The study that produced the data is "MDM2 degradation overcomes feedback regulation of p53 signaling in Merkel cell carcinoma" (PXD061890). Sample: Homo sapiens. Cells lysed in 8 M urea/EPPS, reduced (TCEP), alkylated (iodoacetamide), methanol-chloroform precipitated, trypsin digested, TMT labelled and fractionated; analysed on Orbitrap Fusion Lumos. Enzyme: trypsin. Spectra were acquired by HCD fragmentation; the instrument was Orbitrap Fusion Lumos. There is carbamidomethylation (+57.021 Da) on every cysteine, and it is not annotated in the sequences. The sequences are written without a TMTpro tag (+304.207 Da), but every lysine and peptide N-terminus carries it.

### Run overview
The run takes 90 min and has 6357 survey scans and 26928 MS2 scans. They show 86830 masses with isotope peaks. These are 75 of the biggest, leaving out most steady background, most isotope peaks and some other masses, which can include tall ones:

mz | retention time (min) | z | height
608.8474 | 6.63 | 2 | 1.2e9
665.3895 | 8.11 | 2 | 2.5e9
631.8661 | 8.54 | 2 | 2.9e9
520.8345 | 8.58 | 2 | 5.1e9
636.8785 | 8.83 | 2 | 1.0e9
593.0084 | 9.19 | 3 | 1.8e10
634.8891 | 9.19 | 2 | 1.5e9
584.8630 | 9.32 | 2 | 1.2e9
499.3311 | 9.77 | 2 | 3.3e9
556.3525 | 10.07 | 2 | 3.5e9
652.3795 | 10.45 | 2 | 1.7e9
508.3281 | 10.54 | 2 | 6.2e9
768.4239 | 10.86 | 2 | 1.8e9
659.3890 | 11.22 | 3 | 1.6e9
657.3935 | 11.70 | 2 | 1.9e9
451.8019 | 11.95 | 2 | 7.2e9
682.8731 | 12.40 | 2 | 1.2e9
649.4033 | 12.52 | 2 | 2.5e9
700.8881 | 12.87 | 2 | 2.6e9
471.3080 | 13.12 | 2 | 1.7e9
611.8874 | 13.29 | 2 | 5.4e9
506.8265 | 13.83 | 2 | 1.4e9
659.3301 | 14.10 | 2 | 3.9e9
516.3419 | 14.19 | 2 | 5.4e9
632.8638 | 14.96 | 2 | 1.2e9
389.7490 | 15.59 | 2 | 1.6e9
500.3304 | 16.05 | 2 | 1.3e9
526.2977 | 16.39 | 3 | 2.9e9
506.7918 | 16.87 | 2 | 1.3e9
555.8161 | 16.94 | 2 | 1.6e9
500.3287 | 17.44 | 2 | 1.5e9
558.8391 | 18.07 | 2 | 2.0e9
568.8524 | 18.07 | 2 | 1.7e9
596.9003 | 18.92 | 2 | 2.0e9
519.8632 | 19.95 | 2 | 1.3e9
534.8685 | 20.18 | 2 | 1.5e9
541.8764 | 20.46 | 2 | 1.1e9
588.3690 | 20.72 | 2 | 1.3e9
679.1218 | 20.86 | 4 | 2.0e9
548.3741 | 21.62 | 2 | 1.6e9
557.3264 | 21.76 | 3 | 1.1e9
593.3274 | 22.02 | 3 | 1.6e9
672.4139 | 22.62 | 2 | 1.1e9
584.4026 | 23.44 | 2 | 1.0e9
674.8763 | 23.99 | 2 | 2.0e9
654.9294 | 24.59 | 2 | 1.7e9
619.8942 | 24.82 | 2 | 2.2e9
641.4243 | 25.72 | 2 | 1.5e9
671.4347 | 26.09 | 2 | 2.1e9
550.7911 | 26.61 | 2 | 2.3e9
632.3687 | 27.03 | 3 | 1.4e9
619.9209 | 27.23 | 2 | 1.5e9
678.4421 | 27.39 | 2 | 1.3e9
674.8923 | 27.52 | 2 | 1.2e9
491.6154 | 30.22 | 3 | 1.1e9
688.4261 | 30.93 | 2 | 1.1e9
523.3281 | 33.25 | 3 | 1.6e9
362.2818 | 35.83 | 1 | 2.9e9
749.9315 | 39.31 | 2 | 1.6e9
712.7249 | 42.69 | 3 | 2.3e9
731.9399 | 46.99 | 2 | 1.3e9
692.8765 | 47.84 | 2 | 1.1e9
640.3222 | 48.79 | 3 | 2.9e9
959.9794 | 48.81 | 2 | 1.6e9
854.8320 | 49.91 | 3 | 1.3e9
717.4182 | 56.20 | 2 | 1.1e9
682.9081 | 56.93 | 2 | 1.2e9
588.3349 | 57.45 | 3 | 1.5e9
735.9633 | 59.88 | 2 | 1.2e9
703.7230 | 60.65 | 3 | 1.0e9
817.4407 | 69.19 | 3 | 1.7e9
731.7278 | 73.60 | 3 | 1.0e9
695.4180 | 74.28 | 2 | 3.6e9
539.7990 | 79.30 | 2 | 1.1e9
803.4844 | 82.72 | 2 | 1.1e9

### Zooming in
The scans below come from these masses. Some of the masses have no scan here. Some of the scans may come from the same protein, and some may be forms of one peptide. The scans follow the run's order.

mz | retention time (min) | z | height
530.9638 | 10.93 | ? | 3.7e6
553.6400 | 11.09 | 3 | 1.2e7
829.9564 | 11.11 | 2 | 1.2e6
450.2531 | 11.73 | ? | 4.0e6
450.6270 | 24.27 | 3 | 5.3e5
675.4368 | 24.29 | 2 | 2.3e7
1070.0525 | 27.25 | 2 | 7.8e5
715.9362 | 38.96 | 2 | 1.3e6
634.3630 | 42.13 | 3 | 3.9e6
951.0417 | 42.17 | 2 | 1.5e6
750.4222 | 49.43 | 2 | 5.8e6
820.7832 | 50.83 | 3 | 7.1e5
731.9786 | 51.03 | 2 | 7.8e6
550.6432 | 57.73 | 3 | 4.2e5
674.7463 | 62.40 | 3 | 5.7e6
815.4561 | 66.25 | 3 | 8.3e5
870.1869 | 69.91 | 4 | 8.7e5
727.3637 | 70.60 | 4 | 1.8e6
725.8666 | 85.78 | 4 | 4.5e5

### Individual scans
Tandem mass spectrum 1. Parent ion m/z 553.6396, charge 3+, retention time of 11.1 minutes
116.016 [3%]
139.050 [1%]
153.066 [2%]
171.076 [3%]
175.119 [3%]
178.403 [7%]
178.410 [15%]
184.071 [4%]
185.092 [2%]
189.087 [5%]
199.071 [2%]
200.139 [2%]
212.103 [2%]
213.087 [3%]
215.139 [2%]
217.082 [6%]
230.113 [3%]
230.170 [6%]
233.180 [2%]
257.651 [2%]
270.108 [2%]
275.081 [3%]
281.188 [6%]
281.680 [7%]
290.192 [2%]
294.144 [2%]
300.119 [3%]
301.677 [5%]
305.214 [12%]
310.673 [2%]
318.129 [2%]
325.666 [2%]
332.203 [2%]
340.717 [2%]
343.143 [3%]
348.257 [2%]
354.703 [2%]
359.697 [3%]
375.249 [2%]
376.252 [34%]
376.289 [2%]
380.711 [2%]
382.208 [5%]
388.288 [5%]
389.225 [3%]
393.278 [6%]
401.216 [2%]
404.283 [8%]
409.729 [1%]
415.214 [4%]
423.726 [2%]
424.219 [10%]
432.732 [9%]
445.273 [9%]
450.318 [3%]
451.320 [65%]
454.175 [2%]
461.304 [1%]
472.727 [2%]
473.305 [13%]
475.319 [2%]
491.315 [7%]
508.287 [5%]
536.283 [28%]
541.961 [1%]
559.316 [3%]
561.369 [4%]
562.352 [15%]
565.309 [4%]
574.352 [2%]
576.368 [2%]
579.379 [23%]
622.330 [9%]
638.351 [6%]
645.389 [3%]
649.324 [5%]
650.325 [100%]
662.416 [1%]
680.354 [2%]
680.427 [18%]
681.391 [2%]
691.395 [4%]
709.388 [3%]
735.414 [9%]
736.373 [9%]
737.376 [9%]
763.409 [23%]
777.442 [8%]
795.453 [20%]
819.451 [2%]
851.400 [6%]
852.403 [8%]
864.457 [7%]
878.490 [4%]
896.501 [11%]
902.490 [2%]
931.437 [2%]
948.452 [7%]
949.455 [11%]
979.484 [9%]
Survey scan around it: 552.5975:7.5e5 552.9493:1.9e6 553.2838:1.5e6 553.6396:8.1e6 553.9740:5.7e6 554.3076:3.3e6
What each peak is: 451.320 = y1, 579.379 = y2, 290.192 = y2^2+, 680.427 = y3, 340.717 = y3^2+, 795.453 = y4, 896.501 = y5, 376.252 = b1, 536.283 = b2, 650.325 = b3, 763.409 = b4, 864.457 = b5, 979.484 = b6, 561.369 = y2-H2O, 562.352 = y2-NH3, 281.680 = y2-NH3^2+, 662.416 = y3-H2O, 332.203 = y3-NH3^2+, 777.442 = y4-H2O, 389.225 = y4-H2O^2+, 878.490 = y5-H2O, 348.257 = a1, 508.287 = a2, 622.330 = a3, 735.414 = a4, 189.087 = internal TD-CO, 199.071 = internal TD-H2O, 212.103 = internal TQ-H2O, 215.139 = internal LT, 217.082 = internal TD, 230.113 = internal TQ, 275.081 = internal CN, 300.119 = internal TDT-H2O, 318.129 = internal TDT, 305.214 = tag ion
Top candidate: ACNLTDTQK [0.99]
Protein: Lysine-specific demethylase 3B (KDM3B, Q7LBC6)
Probably mixed in: VSM(ox)APDGNGGLYR [z=3] - 175.119 = y1, 491.315 = b2, 565.309 = y5, 638.351 = b3, 709.388 = b4, 736.373 = y7, 851.400 = y8, 948.452 = y9

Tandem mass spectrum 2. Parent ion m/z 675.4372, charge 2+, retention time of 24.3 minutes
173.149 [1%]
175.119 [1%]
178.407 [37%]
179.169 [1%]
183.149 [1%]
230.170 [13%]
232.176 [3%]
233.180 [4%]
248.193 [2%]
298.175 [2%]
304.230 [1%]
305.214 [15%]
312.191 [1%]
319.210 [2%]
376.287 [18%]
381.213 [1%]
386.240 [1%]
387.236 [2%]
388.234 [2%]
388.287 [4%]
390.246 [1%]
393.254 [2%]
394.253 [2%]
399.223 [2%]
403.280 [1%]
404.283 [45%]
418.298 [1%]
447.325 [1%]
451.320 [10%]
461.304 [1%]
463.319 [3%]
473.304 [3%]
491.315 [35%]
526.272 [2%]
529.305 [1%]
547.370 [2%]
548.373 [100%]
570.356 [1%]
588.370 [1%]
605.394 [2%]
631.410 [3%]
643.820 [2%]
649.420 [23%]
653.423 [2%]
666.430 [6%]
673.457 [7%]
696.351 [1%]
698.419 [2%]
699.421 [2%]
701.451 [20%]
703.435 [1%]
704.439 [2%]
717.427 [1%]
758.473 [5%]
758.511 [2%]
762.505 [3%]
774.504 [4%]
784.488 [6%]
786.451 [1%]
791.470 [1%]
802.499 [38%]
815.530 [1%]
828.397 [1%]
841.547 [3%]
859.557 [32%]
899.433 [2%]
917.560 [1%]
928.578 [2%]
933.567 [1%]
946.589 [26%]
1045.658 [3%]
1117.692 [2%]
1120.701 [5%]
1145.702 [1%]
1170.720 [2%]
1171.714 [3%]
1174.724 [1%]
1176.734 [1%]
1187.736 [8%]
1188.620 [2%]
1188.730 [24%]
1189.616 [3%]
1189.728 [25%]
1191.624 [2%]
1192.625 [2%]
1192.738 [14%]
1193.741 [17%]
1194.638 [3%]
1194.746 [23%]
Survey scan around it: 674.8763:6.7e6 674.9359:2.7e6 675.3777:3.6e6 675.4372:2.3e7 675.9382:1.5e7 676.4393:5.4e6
What each peak is: 451.320 = y1, 548.373 = y2, 649.420 = y3, 762.505 = y4, 859.557 = y5, 946.589 = y6, 404.283 = b1, 491.315 = b2, 588.370 = b3, 701.451 = b4, 802.499 = b5, 631.410 = y3-H2O, 841.547 = y5-H2O, 928.578 = y6-H2O, 473.304 = b2-H2O, 570.356 = b3-H2O, 784.488 = b5-H2O, 376.287 = a1, 463.319 = a2, 673.457 = a4, 774.504 = a5, 666.430 = precursor-H2O^2+, 298.175 = internal SPL, 312.191 = internal PLT, 399.223 = internal SPLT, 305.214 = tag ion
Top candidate: VSPLTPK [0.99]
Protein: Lysine-specific demethylase 3B (KDM3B, Q7LBC6)

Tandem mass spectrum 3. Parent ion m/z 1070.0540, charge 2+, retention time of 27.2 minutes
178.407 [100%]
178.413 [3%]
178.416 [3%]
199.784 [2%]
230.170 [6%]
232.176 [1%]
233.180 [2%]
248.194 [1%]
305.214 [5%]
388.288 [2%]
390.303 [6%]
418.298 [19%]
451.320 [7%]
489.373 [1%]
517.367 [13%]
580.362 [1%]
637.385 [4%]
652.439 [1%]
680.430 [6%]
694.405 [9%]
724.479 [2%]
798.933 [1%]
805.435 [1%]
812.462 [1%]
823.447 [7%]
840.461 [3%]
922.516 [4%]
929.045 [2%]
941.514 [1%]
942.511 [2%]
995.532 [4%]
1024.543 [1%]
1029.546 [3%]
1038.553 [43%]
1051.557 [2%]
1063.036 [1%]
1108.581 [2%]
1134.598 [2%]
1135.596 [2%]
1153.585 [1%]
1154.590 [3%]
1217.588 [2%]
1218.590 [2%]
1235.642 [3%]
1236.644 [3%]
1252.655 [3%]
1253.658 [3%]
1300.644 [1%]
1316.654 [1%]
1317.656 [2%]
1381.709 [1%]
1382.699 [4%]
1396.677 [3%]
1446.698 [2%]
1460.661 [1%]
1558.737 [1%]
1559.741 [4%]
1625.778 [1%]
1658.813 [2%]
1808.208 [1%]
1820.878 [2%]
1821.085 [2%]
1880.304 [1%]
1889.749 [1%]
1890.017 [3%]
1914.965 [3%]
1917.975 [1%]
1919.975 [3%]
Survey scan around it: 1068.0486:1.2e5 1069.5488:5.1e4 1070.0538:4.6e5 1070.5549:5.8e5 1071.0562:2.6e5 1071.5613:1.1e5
What each peak is: 451.320 = y1, 580.362 = y2, 637.385 = y3, 694.405 = y4, 823.447 = y5, 922.516 = y6, 1051.557 = y7, 418.298 = b1, 517.367 = b2, 680.430 = b3, 840.461 = b4, 941.514 = b5, 1217.588 = b7, 1316.654 = b8, 1559.741 = b11, 805.435 = y5-H2O, 1134.598 = y8-CH4SO, 1235.642 = y9-CH4SO, 1558.737 = y11-CH4SO, 1024.543 = b6-CH4SO, 1153.585 = b7-CH4SO, 1252.655 = b8-CH4SO, 390.303 = a1, 489.373 = a2, 652.439 = a3, 812.462 = a4, 305.214 = tag ion, 1135.596 = y8-CH4SO 13C, 1218.590 = b7 13C, 1236.644 = y9-CH4SO 13C, 1253.658 = b8-CH4SO 13C, 1317.656 = b8 13C
Top candidate: IVYCTM(ox)EVEGGEK [0.99]
Protein: Calcium-dependent secretion activator 1 (CADPS, Q9ULU8)

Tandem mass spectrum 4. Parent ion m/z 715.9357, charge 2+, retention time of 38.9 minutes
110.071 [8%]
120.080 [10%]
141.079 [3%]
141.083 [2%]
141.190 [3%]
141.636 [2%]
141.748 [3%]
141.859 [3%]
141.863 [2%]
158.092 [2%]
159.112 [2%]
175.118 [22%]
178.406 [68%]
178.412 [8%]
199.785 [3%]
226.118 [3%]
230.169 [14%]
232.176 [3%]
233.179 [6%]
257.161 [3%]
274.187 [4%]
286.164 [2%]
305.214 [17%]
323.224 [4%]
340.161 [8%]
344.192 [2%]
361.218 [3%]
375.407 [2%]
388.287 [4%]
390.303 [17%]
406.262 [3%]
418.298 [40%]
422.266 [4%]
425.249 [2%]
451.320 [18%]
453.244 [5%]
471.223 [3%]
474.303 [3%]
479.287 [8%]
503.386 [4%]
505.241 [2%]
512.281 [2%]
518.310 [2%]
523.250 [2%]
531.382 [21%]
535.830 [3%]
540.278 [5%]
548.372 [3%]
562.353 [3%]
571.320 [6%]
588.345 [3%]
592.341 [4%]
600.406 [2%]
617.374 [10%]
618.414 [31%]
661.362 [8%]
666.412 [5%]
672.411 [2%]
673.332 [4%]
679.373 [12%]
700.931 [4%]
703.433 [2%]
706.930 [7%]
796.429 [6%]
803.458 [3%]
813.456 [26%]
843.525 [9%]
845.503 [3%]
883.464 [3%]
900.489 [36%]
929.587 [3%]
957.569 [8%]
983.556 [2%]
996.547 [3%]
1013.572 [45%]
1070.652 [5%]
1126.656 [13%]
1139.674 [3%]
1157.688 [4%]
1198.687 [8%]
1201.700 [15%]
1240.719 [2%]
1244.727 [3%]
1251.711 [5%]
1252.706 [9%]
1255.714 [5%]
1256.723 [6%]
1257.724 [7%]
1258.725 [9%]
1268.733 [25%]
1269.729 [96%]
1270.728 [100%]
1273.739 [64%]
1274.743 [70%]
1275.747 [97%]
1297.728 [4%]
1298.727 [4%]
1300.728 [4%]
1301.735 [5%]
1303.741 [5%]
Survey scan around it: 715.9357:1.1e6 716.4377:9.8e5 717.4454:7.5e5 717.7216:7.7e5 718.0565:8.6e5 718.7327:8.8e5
What each peak is: 175.118 = y1, 274.187 = y2, 361.218 = y3, 474.303 = y4, 588.345 = y5, 813.456 = y7, 900.489 = y8, 1013.572 = y9, 418.298 = b1, 531.382 = b2, 618.414 = b3, 843.525 = b5, 957.569 = b6, 1070.652 = b7, 1157.688 = b8, 158.092 = y1-NH3, 257.161 = y2-NH3, 344.192 = y3-NH3, 571.320 = y5-NH3, 286.164 = y5-NH3^2+, 796.429 = y7-NH3, 883.464 = y8-NH3, 996.547 = y9-NH3, 600.406 = b3-H2O, 1139.674 = b8-H2O, 390.303 = a1, 503.386 = a2, 706.930 = precursor-H2O^2+, 340.161 = internal PQN, 453.244 = internal PQNL, 540.278 = internal PQNLS, 305.214 = tag ion
Top candidate: LISPQNLSVR [0.99]
Protein: Probable helicase senataxin (SETX, Q7Z333)

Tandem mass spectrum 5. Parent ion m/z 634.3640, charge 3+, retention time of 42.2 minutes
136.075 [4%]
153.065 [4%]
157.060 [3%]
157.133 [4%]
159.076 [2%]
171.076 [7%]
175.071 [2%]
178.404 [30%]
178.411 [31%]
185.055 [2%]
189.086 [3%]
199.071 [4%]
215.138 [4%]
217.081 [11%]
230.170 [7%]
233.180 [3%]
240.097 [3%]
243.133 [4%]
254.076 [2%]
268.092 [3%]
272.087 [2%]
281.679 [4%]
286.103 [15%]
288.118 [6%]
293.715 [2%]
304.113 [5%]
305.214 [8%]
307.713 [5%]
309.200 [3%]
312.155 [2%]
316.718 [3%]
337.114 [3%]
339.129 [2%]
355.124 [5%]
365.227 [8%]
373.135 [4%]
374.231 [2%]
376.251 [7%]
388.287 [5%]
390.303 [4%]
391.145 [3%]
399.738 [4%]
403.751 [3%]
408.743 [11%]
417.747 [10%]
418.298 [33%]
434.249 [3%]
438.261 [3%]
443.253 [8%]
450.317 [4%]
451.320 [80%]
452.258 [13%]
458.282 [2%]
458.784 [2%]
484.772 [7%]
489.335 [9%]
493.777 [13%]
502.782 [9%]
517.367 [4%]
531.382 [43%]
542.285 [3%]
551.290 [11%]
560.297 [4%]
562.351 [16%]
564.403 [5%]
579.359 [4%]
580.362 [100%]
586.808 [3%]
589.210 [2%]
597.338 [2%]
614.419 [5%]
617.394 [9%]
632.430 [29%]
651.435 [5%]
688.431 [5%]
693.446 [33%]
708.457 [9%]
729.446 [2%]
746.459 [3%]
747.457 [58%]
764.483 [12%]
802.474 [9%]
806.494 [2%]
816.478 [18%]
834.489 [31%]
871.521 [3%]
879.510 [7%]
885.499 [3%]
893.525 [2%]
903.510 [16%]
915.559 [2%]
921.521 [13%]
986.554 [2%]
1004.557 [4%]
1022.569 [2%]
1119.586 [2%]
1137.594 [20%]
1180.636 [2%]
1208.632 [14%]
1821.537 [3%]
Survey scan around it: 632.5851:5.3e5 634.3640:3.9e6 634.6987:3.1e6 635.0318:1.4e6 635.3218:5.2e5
What each peak is: 451.320 = y1, 580.362 = y2, 693.446 = y3, 764.483 = y4, 879.510 = y5, 418.298 = b1, 531.382 = b2, 632.430 = b3, 747.457 = b4, 834.489 = b5, 921.521 = b6, 1022.569 = b7, 1137.594 = b8, 1208.632 = b9, 562.351 = y2-H2O, 281.679 = y2-H2O^2+, 374.231 = y4-NH3^2+, 614.419 = b3-H2O, 729.446 = b4-H2O, 816.478 = b5-H2O, 903.510 = b6-H2O, 1004.557 = b7-H2O, 1119.586 = b8-H2O, 390.303 = a1, 806.494 = a5, 893.525 = a6, 1180.636 = a9, 157.060 = internal SS-H2O, 171.076 = internal ST-H2O, 175.071 = internal SS, 189.086 = internal ST, 199.071 = internal TD-H2O, 215.138 = internal LT, 217.081 = internal TD, 243.133 = internal LE, 286.103 = internal TDS-H2O, 288.118 = internal TDA, 304.113 = internal TDS, 391.145 = internal TDSS, 305.214 = tag ion
Top candidate: LLTDSSTDALEK [0.99]
Protein: Probable helicase senataxin (SETX, Q7Z333)

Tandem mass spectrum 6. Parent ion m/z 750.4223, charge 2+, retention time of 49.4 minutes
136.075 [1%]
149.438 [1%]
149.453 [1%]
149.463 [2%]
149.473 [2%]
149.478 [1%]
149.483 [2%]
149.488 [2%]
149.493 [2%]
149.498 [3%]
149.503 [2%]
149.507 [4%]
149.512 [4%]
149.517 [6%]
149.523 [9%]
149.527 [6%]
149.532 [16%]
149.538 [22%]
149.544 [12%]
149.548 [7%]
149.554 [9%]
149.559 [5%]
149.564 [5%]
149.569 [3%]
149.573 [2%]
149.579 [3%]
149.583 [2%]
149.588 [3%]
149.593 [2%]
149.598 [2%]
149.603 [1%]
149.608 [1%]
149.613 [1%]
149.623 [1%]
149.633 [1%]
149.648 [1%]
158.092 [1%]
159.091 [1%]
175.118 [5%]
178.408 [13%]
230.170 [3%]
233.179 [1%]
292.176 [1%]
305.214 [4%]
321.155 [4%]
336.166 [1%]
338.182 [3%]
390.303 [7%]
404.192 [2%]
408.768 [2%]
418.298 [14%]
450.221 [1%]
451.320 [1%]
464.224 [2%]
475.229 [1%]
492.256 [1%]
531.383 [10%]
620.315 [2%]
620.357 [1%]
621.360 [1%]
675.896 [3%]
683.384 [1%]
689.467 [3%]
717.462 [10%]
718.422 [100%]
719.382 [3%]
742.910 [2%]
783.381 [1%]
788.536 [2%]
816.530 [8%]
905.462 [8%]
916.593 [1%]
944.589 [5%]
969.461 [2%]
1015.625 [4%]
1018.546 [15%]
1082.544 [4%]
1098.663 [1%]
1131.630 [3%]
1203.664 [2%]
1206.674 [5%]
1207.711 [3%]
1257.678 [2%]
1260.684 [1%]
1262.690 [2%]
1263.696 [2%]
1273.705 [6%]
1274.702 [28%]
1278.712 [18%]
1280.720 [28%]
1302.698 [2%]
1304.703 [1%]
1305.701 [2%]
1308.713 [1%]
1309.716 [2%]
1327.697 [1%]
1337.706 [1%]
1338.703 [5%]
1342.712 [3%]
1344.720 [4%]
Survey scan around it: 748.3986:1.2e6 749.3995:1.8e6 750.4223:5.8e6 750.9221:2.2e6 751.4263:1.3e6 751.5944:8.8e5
What each peak is: 175.118 = y1, 338.182 = y2, 783.381 = y6, 969.461 = y7, 1082.544 = y8, 418.298 = b1, 531.383 = b2, 717.462 = b3, 816.530 = b4, 944.589 = b5, 1015.625 = b6, 158.092 = y1-NH3, 321.155 = y2-NH3, 492.256 = y4-CH4SO, 620.315 = y5-CH4SO, 719.382 = y6-CH4SO, 905.462 = y7-CH4SO, 1018.546 = y8-CH4SO, 1098.663 = b7-CH4SO, 390.303 = a1, 689.467 = a3, 788.536 = a4, 916.593 = a5, 718.422 = precursor-CH4SO^2+, 136.075 = Y immonium, 159.091 = W immonium, 305.214 = tag ion
Top candidate: ILWVQAM(ox)YR [0.99]
Protein: Calcium-dependent secretion activator 1 (CADPS, Q9ULU8) (or a close relative)

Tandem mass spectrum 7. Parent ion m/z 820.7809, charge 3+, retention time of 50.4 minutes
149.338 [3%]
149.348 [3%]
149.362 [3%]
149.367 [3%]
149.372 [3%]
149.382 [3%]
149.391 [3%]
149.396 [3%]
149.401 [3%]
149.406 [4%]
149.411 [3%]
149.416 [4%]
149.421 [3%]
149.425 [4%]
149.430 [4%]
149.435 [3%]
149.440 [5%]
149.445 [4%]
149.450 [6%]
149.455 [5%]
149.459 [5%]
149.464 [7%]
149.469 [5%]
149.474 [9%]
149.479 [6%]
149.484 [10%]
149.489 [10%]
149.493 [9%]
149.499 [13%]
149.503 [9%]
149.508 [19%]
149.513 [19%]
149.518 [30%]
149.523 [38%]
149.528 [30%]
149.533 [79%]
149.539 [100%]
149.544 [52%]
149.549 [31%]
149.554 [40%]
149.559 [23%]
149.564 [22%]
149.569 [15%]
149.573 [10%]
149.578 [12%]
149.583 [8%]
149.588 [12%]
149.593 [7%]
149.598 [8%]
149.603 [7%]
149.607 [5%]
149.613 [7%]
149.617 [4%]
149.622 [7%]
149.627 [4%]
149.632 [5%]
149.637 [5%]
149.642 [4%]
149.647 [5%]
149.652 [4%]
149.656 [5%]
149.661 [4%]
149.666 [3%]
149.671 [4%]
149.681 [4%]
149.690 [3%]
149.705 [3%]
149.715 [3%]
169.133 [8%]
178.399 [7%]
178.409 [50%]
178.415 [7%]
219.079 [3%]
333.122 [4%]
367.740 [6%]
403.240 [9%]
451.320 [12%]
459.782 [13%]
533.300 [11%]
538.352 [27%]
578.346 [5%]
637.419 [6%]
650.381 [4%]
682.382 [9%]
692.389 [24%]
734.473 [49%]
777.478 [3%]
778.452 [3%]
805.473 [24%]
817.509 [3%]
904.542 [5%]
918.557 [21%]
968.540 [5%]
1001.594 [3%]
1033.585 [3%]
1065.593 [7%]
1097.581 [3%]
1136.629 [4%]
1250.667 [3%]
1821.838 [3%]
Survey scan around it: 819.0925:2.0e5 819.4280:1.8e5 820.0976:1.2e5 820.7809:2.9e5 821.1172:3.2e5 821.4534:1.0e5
What each peak is: 451.320 = y1, 538.352 = y2, 637.419 = y3, 734.473 = y4, 367.740 = y4^2+, 968.540 = y6, 1097.581 = y7, 578.346 = b3, 692.389 = b4, 805.473 = b5, 918.557 = b6, 1065.593 = b7, 1136.629 = b8, 1250.667 = b9, 817.509 = y5-CH4SO, 904.542 = y6-CH4SO, 1033.585 = y7-CH4SO, 1001.594 = b7-CH4SO, 777.478 = a5
Top candidate: SSVNLLM(ox)ANLESM(ox)PVSK [0.99]
Protein: Calcium-dependent secretion activator 1 (CADPS, Q9ULU8)

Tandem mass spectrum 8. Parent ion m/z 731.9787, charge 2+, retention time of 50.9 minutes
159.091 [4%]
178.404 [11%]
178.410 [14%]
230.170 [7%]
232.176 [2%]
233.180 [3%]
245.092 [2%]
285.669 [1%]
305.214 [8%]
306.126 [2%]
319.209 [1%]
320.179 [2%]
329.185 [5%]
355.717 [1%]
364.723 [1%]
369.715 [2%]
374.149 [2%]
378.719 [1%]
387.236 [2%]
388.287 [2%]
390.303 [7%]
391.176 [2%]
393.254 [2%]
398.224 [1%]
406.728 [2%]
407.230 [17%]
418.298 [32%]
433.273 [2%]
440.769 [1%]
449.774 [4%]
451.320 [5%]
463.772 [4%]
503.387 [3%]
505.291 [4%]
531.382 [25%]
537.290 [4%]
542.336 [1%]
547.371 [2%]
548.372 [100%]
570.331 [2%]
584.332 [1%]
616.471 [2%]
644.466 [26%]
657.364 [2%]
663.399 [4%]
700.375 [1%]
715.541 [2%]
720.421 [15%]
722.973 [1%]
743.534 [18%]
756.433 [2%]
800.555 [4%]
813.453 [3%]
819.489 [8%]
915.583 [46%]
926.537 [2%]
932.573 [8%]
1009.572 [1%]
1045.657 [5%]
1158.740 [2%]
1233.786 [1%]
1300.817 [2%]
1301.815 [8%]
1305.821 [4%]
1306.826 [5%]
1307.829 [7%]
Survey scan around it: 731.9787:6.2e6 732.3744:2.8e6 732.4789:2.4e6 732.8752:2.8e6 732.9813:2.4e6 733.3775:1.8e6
What each peak is: 451.320 = y1, 548.372 = y2, 663.399 = y3, 720.421 = y4, 819.489 = y5, 932.573 = y6, 1045.657 = y7, 418.298 = b1, 531.382 = b2, 644.466 = b3, 743.534 = b4, 800.555 = b5, 915.583 = b6, 390.303 = a1, 503.387 = a2, 616.471 = a3, 715.541 = a4, 722.973 = precursor-H2O^2+, 305.214 = tag ion
Top candidate: LILVGDPK [0.99]
Protein: Probable helicase senataxin (SETX, Q7Z333) (or a close relative)

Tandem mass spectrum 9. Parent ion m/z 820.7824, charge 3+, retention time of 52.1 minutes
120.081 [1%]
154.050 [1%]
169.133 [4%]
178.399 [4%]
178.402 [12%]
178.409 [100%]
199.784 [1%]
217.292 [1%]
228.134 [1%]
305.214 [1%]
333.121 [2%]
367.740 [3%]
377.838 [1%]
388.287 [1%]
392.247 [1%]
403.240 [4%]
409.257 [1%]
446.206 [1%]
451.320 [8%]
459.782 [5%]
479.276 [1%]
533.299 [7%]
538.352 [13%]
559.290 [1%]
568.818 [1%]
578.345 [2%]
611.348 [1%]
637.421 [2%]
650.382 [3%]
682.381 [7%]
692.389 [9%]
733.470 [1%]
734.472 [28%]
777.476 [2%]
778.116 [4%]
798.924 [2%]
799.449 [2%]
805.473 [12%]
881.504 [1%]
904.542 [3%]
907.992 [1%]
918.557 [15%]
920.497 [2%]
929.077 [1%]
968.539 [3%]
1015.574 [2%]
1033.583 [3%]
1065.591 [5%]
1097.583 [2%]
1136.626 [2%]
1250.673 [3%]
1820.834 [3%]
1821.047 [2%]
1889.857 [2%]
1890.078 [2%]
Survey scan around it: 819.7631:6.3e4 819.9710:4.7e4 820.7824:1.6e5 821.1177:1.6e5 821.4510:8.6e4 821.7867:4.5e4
The same precursor as scan 7, but 2 min later. Recurring here: that scan's b9, y1, y2, y3, y4, y4^2+, y6 and y7.
What each peak is: 451.320 = y1, 538.352 = y2, 637.421 = y3, 734.472 = y4, 367.740 = y4^2+, 881.504 = y5, 968.539 = y6, 1097.583 = y7, 392.247 = b1, 479.276 = b2, 578.345 = b3, 692.389 = b4, 805.473 = b5, 918.557 = b6, 1065.591 = b7, 1136.626 = b8, 1250.673 = b9, 904.542 = y6-CH4SO, 1033.583 = y7-CH4SO, 777.476 = a5, 799.449 = precursor-CH4SO^3+, 333.121 = internal M(ox)AN, 446.206 = internal LM(ox)AN, 305.214 = tag ion
Top candidate: SSVNLLM(ox)ANLESM(ox)PVSK [0.99]
Protein: Calcium-dependent secretion activator 1 (CADPS, Q9ULU8)

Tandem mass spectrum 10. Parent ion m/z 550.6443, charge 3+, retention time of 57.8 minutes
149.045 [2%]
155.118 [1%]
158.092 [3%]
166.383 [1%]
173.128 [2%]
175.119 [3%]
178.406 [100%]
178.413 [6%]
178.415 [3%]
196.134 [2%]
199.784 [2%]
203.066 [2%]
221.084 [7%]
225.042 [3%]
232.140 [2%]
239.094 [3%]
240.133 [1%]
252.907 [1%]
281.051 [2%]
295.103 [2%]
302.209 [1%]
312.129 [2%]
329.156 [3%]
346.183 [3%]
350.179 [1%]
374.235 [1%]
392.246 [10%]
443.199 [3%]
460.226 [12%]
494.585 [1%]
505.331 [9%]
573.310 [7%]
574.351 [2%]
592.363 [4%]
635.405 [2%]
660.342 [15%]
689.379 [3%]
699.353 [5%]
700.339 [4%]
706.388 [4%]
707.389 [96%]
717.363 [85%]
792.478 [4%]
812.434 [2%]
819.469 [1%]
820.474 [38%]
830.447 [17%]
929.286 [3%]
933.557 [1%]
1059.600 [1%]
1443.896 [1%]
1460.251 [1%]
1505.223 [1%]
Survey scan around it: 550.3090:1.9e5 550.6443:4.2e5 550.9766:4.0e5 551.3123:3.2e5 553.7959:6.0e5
What each peak is: 175.119 = y1, 232.140 = y2, 346.183 = y3, 460.226 = y4, 573.310 = y5, 660.342 = y6, 717.363 = y7, 830.447 = y8, 392.246 = b1, 505.331 = b2, 592.363 = b3, 707.389 = b4, 820.474 = b5, 933.557 = b6, 158.092 = y1-NH3, 329.156 = y3-NH3, 443.199 = y4-NH3, 699.353 = y7-H2O, 700.339 = y7-NH3, 350.179 = y7-H2O^2+, 812.434 = y8-H2O, 574.351 = b3-H2O, 689.379 = b4-H2O, 1059.600 = b8-H2O, 792.478 = a5, 203.066 = internal SD
Top candidate: SISDLIGSLNNGR [0.99]
Protein: DNA repair endonuclease XPF (ERCC4, Q92889)

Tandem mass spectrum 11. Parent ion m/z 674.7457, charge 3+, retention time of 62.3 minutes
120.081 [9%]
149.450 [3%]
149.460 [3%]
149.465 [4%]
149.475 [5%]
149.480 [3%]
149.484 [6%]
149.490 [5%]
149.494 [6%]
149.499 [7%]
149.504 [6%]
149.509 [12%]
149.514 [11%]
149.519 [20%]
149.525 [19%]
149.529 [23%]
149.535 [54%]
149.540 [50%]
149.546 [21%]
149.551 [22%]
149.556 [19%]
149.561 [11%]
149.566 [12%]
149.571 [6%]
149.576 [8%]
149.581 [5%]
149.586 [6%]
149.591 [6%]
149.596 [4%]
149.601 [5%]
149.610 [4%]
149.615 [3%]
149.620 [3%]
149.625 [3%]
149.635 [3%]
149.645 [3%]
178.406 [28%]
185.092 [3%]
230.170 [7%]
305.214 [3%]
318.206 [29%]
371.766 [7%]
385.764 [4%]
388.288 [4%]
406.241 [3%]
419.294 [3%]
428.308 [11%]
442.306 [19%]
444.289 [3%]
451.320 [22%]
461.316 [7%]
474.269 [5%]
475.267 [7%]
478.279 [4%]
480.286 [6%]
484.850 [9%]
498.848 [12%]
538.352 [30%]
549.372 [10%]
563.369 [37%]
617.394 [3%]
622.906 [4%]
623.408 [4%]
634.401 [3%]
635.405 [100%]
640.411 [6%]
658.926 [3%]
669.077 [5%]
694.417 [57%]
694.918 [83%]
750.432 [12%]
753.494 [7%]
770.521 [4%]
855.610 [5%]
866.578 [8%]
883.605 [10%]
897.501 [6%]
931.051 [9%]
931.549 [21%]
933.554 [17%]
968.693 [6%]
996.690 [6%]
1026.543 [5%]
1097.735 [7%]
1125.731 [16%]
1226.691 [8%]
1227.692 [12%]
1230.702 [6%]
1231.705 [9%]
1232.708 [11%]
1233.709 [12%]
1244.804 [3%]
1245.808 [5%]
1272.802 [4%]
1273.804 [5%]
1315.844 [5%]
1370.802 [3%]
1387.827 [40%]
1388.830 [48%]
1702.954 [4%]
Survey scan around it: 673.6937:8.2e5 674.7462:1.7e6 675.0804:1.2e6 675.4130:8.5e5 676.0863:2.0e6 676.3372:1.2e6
What each peak is: 451.320 = y1, 538.352 = y2, 635.405 = y3, 318.206 = y3^2+, 750.432 = y4, 897.501 = y5, 1026.543 = y6, 461.316 = b1, 770.521 = b4, 385.764 = b4^2+, 883.605 = b5, 442.306 = b5^2+, 996.690 = b6, 498.848 = b6^2+, 1125.731 = b7, 563.369 = b7^2+, 1272.802 = b8, 1387.827 = b9, 694.417 = b9^2+, 617.394 = y3-H2O, 640.411 = b3-NH3, 753.494 = b4-NH3, 866.578 = b5-NH3, 1370.802 = b9-NH3, 855.610 = a5, 968.693 = a6, 1097.735 = a7, 1244.804 = a8, 669.077 = precursor-NH3^3+, 120.081 = F immonium, 305.214 = tag ion, 694.918 = b9^2+ 13C, 1245.808 = a8 13C, 1273.804 = b8 13C, 1388.830 = b9 13C
Top candidate: RPVLLIEFDPSK [0.99]
Protein: DNA repair endonuclease XPF (ERCC4, Q92889)

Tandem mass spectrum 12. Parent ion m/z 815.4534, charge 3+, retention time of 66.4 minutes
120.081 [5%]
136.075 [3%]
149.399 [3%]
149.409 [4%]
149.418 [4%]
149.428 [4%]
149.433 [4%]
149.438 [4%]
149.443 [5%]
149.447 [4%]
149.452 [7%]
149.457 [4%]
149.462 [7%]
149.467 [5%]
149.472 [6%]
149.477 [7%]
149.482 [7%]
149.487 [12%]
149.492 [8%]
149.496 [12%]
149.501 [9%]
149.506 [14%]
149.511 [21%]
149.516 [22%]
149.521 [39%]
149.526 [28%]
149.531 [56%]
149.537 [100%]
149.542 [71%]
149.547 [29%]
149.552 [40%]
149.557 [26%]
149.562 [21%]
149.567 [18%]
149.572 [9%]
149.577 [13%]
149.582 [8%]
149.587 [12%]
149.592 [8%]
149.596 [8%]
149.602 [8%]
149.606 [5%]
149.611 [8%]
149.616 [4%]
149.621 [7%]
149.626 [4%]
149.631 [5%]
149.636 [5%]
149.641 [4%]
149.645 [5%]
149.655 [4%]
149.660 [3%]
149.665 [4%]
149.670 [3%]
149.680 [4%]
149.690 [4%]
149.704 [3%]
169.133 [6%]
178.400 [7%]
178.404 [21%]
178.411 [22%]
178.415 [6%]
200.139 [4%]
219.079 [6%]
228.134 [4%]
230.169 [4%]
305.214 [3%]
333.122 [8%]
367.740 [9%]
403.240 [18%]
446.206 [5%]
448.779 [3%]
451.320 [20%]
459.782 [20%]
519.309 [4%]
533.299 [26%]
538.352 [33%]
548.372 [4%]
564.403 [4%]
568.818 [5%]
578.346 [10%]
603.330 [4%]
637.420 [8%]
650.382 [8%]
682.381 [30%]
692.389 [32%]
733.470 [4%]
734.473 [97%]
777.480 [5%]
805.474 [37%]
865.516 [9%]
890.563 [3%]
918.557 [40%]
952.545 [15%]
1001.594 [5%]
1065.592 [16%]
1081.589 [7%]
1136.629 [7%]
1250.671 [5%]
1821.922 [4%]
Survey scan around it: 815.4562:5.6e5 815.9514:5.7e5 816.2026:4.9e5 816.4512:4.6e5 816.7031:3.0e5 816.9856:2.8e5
Compared with scan 7, this peptide measures about 15.98 Da lighter. Shared peaks include scan 7's b7, b8, b9, y1, y2, y3, y4 and y4^2+. Moved by the same mass: that scan's y6 to 952.545, y7 to 1081.589.
What each peak is: 451.320 = y1, 538.352 = y2, 637.420 = y3, 734.473 = y4, 367.740 = y4^2+, 865.516 = y5, 952.545 = y6, 1081.589 = y7, 578.346 = b3, 692.389 = b4, 805.474 = b5, 918.557 = b6, 1065.592 = b7, 1136.629 = b8, 1250.671 = b9, 1001.594 = b7-CH4SO, 777.480 = a5, 890.563 = a6, 333.122 = internal M(ox)AN, 446.206 = internal LM(ox)AN, 305.214 = tag ion
Top candidate: SSVNLLM(ox)ANLESMPVSK [0.99]
Protein: Calcium-dependent secretion activator 1 (CADPS, Q9ULU8)

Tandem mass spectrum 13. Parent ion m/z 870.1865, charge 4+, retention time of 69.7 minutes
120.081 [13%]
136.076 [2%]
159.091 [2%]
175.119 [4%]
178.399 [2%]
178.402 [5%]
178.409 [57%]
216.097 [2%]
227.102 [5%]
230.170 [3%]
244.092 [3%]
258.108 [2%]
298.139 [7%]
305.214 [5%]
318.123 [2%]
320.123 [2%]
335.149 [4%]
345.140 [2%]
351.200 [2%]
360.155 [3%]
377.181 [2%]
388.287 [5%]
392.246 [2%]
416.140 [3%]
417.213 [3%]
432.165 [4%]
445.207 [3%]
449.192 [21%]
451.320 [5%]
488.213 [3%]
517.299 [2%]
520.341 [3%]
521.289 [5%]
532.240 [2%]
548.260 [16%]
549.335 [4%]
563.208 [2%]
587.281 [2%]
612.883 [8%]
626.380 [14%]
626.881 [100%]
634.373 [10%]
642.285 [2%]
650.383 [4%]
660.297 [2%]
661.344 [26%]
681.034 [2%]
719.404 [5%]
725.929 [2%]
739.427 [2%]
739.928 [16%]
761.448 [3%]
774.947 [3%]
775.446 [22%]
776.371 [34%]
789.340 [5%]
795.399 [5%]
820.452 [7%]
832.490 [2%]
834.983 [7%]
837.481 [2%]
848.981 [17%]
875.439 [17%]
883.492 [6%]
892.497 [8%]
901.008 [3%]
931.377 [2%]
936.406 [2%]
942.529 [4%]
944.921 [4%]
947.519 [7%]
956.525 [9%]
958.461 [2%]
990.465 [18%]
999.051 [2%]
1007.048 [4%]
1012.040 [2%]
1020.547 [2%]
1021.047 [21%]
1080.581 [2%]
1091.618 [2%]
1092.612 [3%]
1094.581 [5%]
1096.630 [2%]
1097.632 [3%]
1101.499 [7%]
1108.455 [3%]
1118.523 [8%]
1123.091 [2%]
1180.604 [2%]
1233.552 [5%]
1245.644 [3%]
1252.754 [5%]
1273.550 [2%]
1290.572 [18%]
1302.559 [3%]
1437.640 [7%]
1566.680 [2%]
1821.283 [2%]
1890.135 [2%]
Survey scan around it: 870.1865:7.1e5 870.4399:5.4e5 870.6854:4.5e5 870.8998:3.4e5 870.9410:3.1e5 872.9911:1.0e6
What each peak is: 175.119 = y1, 335.149 = y2, 449.192 = y3, 548.260 = y4, 661.344 = y5, 776.371 = y6, 875.439 = y7, 990.465 = y8, 1118.523 = y9, 1233.552 = y10, 1290.572 = y11, 1437.640 = y12, 1566.680 = y13, 392.246 = b1, 521.289 = b2, 634.373 = b3, 820.452 = b4, 1252.754 = b5, 626.881 = b5^2+, 739.928 = b7^2+, 775.446 = b8^2+, 848.981 = b9^2+, 892.497 = b10^2+, 956.525 = b11^2+, 1021.047 = b12^2+, 1094.581 = b13^2+, 1123.091 = b14^2+, 1180.604 = b15^2+, 318.123 = y2-NH3, 432.165 = y3-NH3, 1101.499 = y9-NH3, 1273.550 = y11-NH3, 883.492 = b10-H2O^2+, 947.519 = b11-H2O^2+, 1012.040 = b12-H2O^2+, 216.097 = internal SQ, 227.102 = internal PE, 244.092 = internal DQ, 258.108 = internal QE, 298.139 = internal PEA, 320.123 = internal FGD, 345.140 = internal SQE, 416.140 = internal GDQD, 445.207 = internal PEAF, 532.240 = internal PEAFS, 660.297 = internal PEAFSQ, 120.081 = F immonium, 159.091 = W immonium, 305.214 = tag ion
Top candidate: SELWKPEAFSQEFGDQDVDLVNCR [0.99]
Protein: Lysine-specific demethylase 3B (KDM3B, Q7LBC6)

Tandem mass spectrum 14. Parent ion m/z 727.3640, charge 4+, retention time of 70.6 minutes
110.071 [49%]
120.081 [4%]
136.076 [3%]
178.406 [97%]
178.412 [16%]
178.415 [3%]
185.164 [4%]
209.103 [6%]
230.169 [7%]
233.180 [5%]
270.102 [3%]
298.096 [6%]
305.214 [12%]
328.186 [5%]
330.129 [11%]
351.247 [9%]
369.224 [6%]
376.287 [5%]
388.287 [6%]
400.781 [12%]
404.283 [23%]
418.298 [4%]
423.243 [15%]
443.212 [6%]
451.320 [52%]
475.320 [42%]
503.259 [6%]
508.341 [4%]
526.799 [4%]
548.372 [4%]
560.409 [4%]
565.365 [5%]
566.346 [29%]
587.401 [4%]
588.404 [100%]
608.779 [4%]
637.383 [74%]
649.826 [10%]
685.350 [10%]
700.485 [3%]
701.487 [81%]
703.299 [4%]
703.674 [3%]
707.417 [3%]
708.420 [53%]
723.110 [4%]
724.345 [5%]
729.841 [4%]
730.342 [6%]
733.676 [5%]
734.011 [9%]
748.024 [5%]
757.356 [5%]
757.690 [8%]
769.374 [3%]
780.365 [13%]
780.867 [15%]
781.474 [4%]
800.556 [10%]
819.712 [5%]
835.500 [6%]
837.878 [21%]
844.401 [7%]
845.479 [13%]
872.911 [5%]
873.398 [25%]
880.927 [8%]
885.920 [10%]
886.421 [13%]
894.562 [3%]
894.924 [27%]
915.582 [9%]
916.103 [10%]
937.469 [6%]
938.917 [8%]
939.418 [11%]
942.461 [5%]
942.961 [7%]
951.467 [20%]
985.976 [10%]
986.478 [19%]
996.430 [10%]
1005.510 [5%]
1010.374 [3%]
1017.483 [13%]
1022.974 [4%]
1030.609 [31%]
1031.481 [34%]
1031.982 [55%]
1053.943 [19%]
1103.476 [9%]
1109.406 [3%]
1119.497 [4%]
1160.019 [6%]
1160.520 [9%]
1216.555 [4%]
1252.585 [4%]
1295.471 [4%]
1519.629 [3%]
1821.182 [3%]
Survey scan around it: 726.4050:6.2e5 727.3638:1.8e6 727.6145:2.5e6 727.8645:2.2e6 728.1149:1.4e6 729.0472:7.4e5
What each peak is: none
Top candidate: unassigned

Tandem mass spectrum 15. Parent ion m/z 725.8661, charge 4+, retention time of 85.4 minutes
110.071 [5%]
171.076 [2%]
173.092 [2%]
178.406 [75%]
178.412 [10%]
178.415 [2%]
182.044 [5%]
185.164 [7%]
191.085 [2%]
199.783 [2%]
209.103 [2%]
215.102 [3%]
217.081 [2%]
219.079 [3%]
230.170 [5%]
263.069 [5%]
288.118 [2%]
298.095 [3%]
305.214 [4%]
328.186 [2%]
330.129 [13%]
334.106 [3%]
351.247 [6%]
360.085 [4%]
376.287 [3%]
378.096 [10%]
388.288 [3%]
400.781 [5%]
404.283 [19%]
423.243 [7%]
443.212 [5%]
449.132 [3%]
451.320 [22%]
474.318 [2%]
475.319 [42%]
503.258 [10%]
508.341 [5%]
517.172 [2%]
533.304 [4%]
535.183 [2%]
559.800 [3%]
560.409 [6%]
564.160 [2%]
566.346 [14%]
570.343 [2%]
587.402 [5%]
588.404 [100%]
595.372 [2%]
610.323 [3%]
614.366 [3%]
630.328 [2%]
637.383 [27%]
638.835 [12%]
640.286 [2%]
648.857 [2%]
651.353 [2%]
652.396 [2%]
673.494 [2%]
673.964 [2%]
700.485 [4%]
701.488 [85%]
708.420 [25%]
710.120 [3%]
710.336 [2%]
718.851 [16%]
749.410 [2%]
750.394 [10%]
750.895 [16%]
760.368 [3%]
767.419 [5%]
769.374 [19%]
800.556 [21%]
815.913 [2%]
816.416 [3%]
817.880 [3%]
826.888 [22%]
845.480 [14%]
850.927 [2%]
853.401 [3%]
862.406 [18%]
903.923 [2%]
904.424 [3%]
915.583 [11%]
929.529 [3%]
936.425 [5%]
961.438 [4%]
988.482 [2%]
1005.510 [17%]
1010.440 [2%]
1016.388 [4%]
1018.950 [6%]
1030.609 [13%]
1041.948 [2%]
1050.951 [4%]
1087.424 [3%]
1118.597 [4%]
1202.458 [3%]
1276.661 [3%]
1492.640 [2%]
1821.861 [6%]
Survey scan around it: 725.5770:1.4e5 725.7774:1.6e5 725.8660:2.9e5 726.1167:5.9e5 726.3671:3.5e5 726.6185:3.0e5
What each peak is: 451.320 = y1, 566.346 = y2, 637.383 = y3, 708.420 = y4, 845.480 = y5, 423.243 = y5^2+, 1005.510 = y6, 503.258 = y6^2+, 1118.597 = y7, 559.800 = y7^2+, 610.323 = y8^2+, 1276.661 = y9, 638.835 = y9^2+, 718.851 = y10^2+, 769.374 = y11^2+, 826.888 = y12^2+, 862.406 = y13^2+, 1050.951 = y16^2+, 404.283 = b1, 475.319 = b2, 588.404 = b3, 701.488 = b4, 800.556 = b5, 915.583 = b6, 1030.609 = b7, 988.482 = y6-NH3, 630.328 = y9-NH3^2+, 710.336 = y10-NH3^2+, 760.368 = y11-H2O^2+, 817.880 = y12-H2O^2+, 853.401 = y13-H2O^2+, 1018.950 = y16-CH4SO^2+, 1041.948 = y16-H2O^2+, 376.287 = a1, 560.409 = a3, 673.494 = a4, 191.085 = internal M(ox)A-CO, 209.103 = internal HA, 215.102 = internal VD, 217.081 = internal DT, 219.079 = internal M(ox)A, 263.069 = internal DM(ox), 288.118 = internal ADT, 298.095 = internal CH, 328.186 = internal LVD, 330.129 = internal VDD, 334.106 = internal DM(ox)A, 378.096 = internal DDM(ox), 443.212 = internal LVDD, 449.132 = internal DDM(ox)A, 110.071 = H immonium, 305.214 = tag ion
Top candidate: VAILVDDM(ox)ADTCGTICHAADK [0.99]
Protein: Ribose-phosphate pyrophosphokinase 1 (PRPS1, P60891) (or a close relative)

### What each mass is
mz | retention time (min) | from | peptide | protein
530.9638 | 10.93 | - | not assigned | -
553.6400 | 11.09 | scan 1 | ACNLTDTQK | KDM3B
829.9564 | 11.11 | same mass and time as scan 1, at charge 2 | ACNLTDTQK | KDM3B
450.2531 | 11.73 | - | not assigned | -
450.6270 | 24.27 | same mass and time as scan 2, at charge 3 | VSPLTPK | KDM3B
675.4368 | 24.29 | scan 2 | VSPLTPK | KDM3B
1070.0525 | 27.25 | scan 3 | IVYCTM(ox)EVEGGEK | CADPS
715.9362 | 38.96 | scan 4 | LISPQNLSVR | SETX
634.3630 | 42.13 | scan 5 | LLTDSSTDALEK | SETX
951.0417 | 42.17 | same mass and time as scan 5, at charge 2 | LLTDSSTDALEK | SETX
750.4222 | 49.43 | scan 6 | ILWVQAM(ox)YR | CADPS (or a close relative)
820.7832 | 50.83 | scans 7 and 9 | SSVNLLM(ox)ANLESM(ox)PVSK | CADPS
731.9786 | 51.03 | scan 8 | LILVGDPK | SETX (or a close relative)
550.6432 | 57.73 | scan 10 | SISDLIGSLNNGR | ERCC4
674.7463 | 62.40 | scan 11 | RPVLLIEFDPSK | ERCC4
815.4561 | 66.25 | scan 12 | SSVNLLM(ox)ANLESMPVSK | CADPS
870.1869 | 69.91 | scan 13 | SELWKPEAFSQEFGDQDVDLVNCR | KDM3B
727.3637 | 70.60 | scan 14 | not assigned | -
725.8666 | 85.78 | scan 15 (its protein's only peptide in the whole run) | VAILVDDM(ox)ADTCGTICHAADK | PRPS1 (or a close relative) (rests on one peptide)

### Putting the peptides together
- Scans 1, 2 and 13: 3 peptides of Lysine-specific demethylase 3B (KDM3B, Q7LBC6). These scans cover residues 1266-1272, 1356-1364 and 1426-1449 of its 1761 residues.
- Scans 3, 6, 7, 9 and 12: 3 peptides of Calcium-dependent secretion activator 1 (CADPS, Q9ULU8). These scans cover residues 345-361, 418-430 and 613-621 of its 1353 residues. 1 of the peptides could also come from a close relative.
- Scans 4, 5 and 8: 3 peptides of Probable helicase senataxin (SETX, Q7Z333). These scans cover residues 746-757, 1328-1337 and 2202-2209 of its 2677 residues. 1 of the peptides could also come from a close relative.
- Scans 10 and 11: 2 peptides of DNA repair endonuclease XPF (ERCC4, Q92889). These scans cover residues 728-740 and 754-765 of its 916 residues.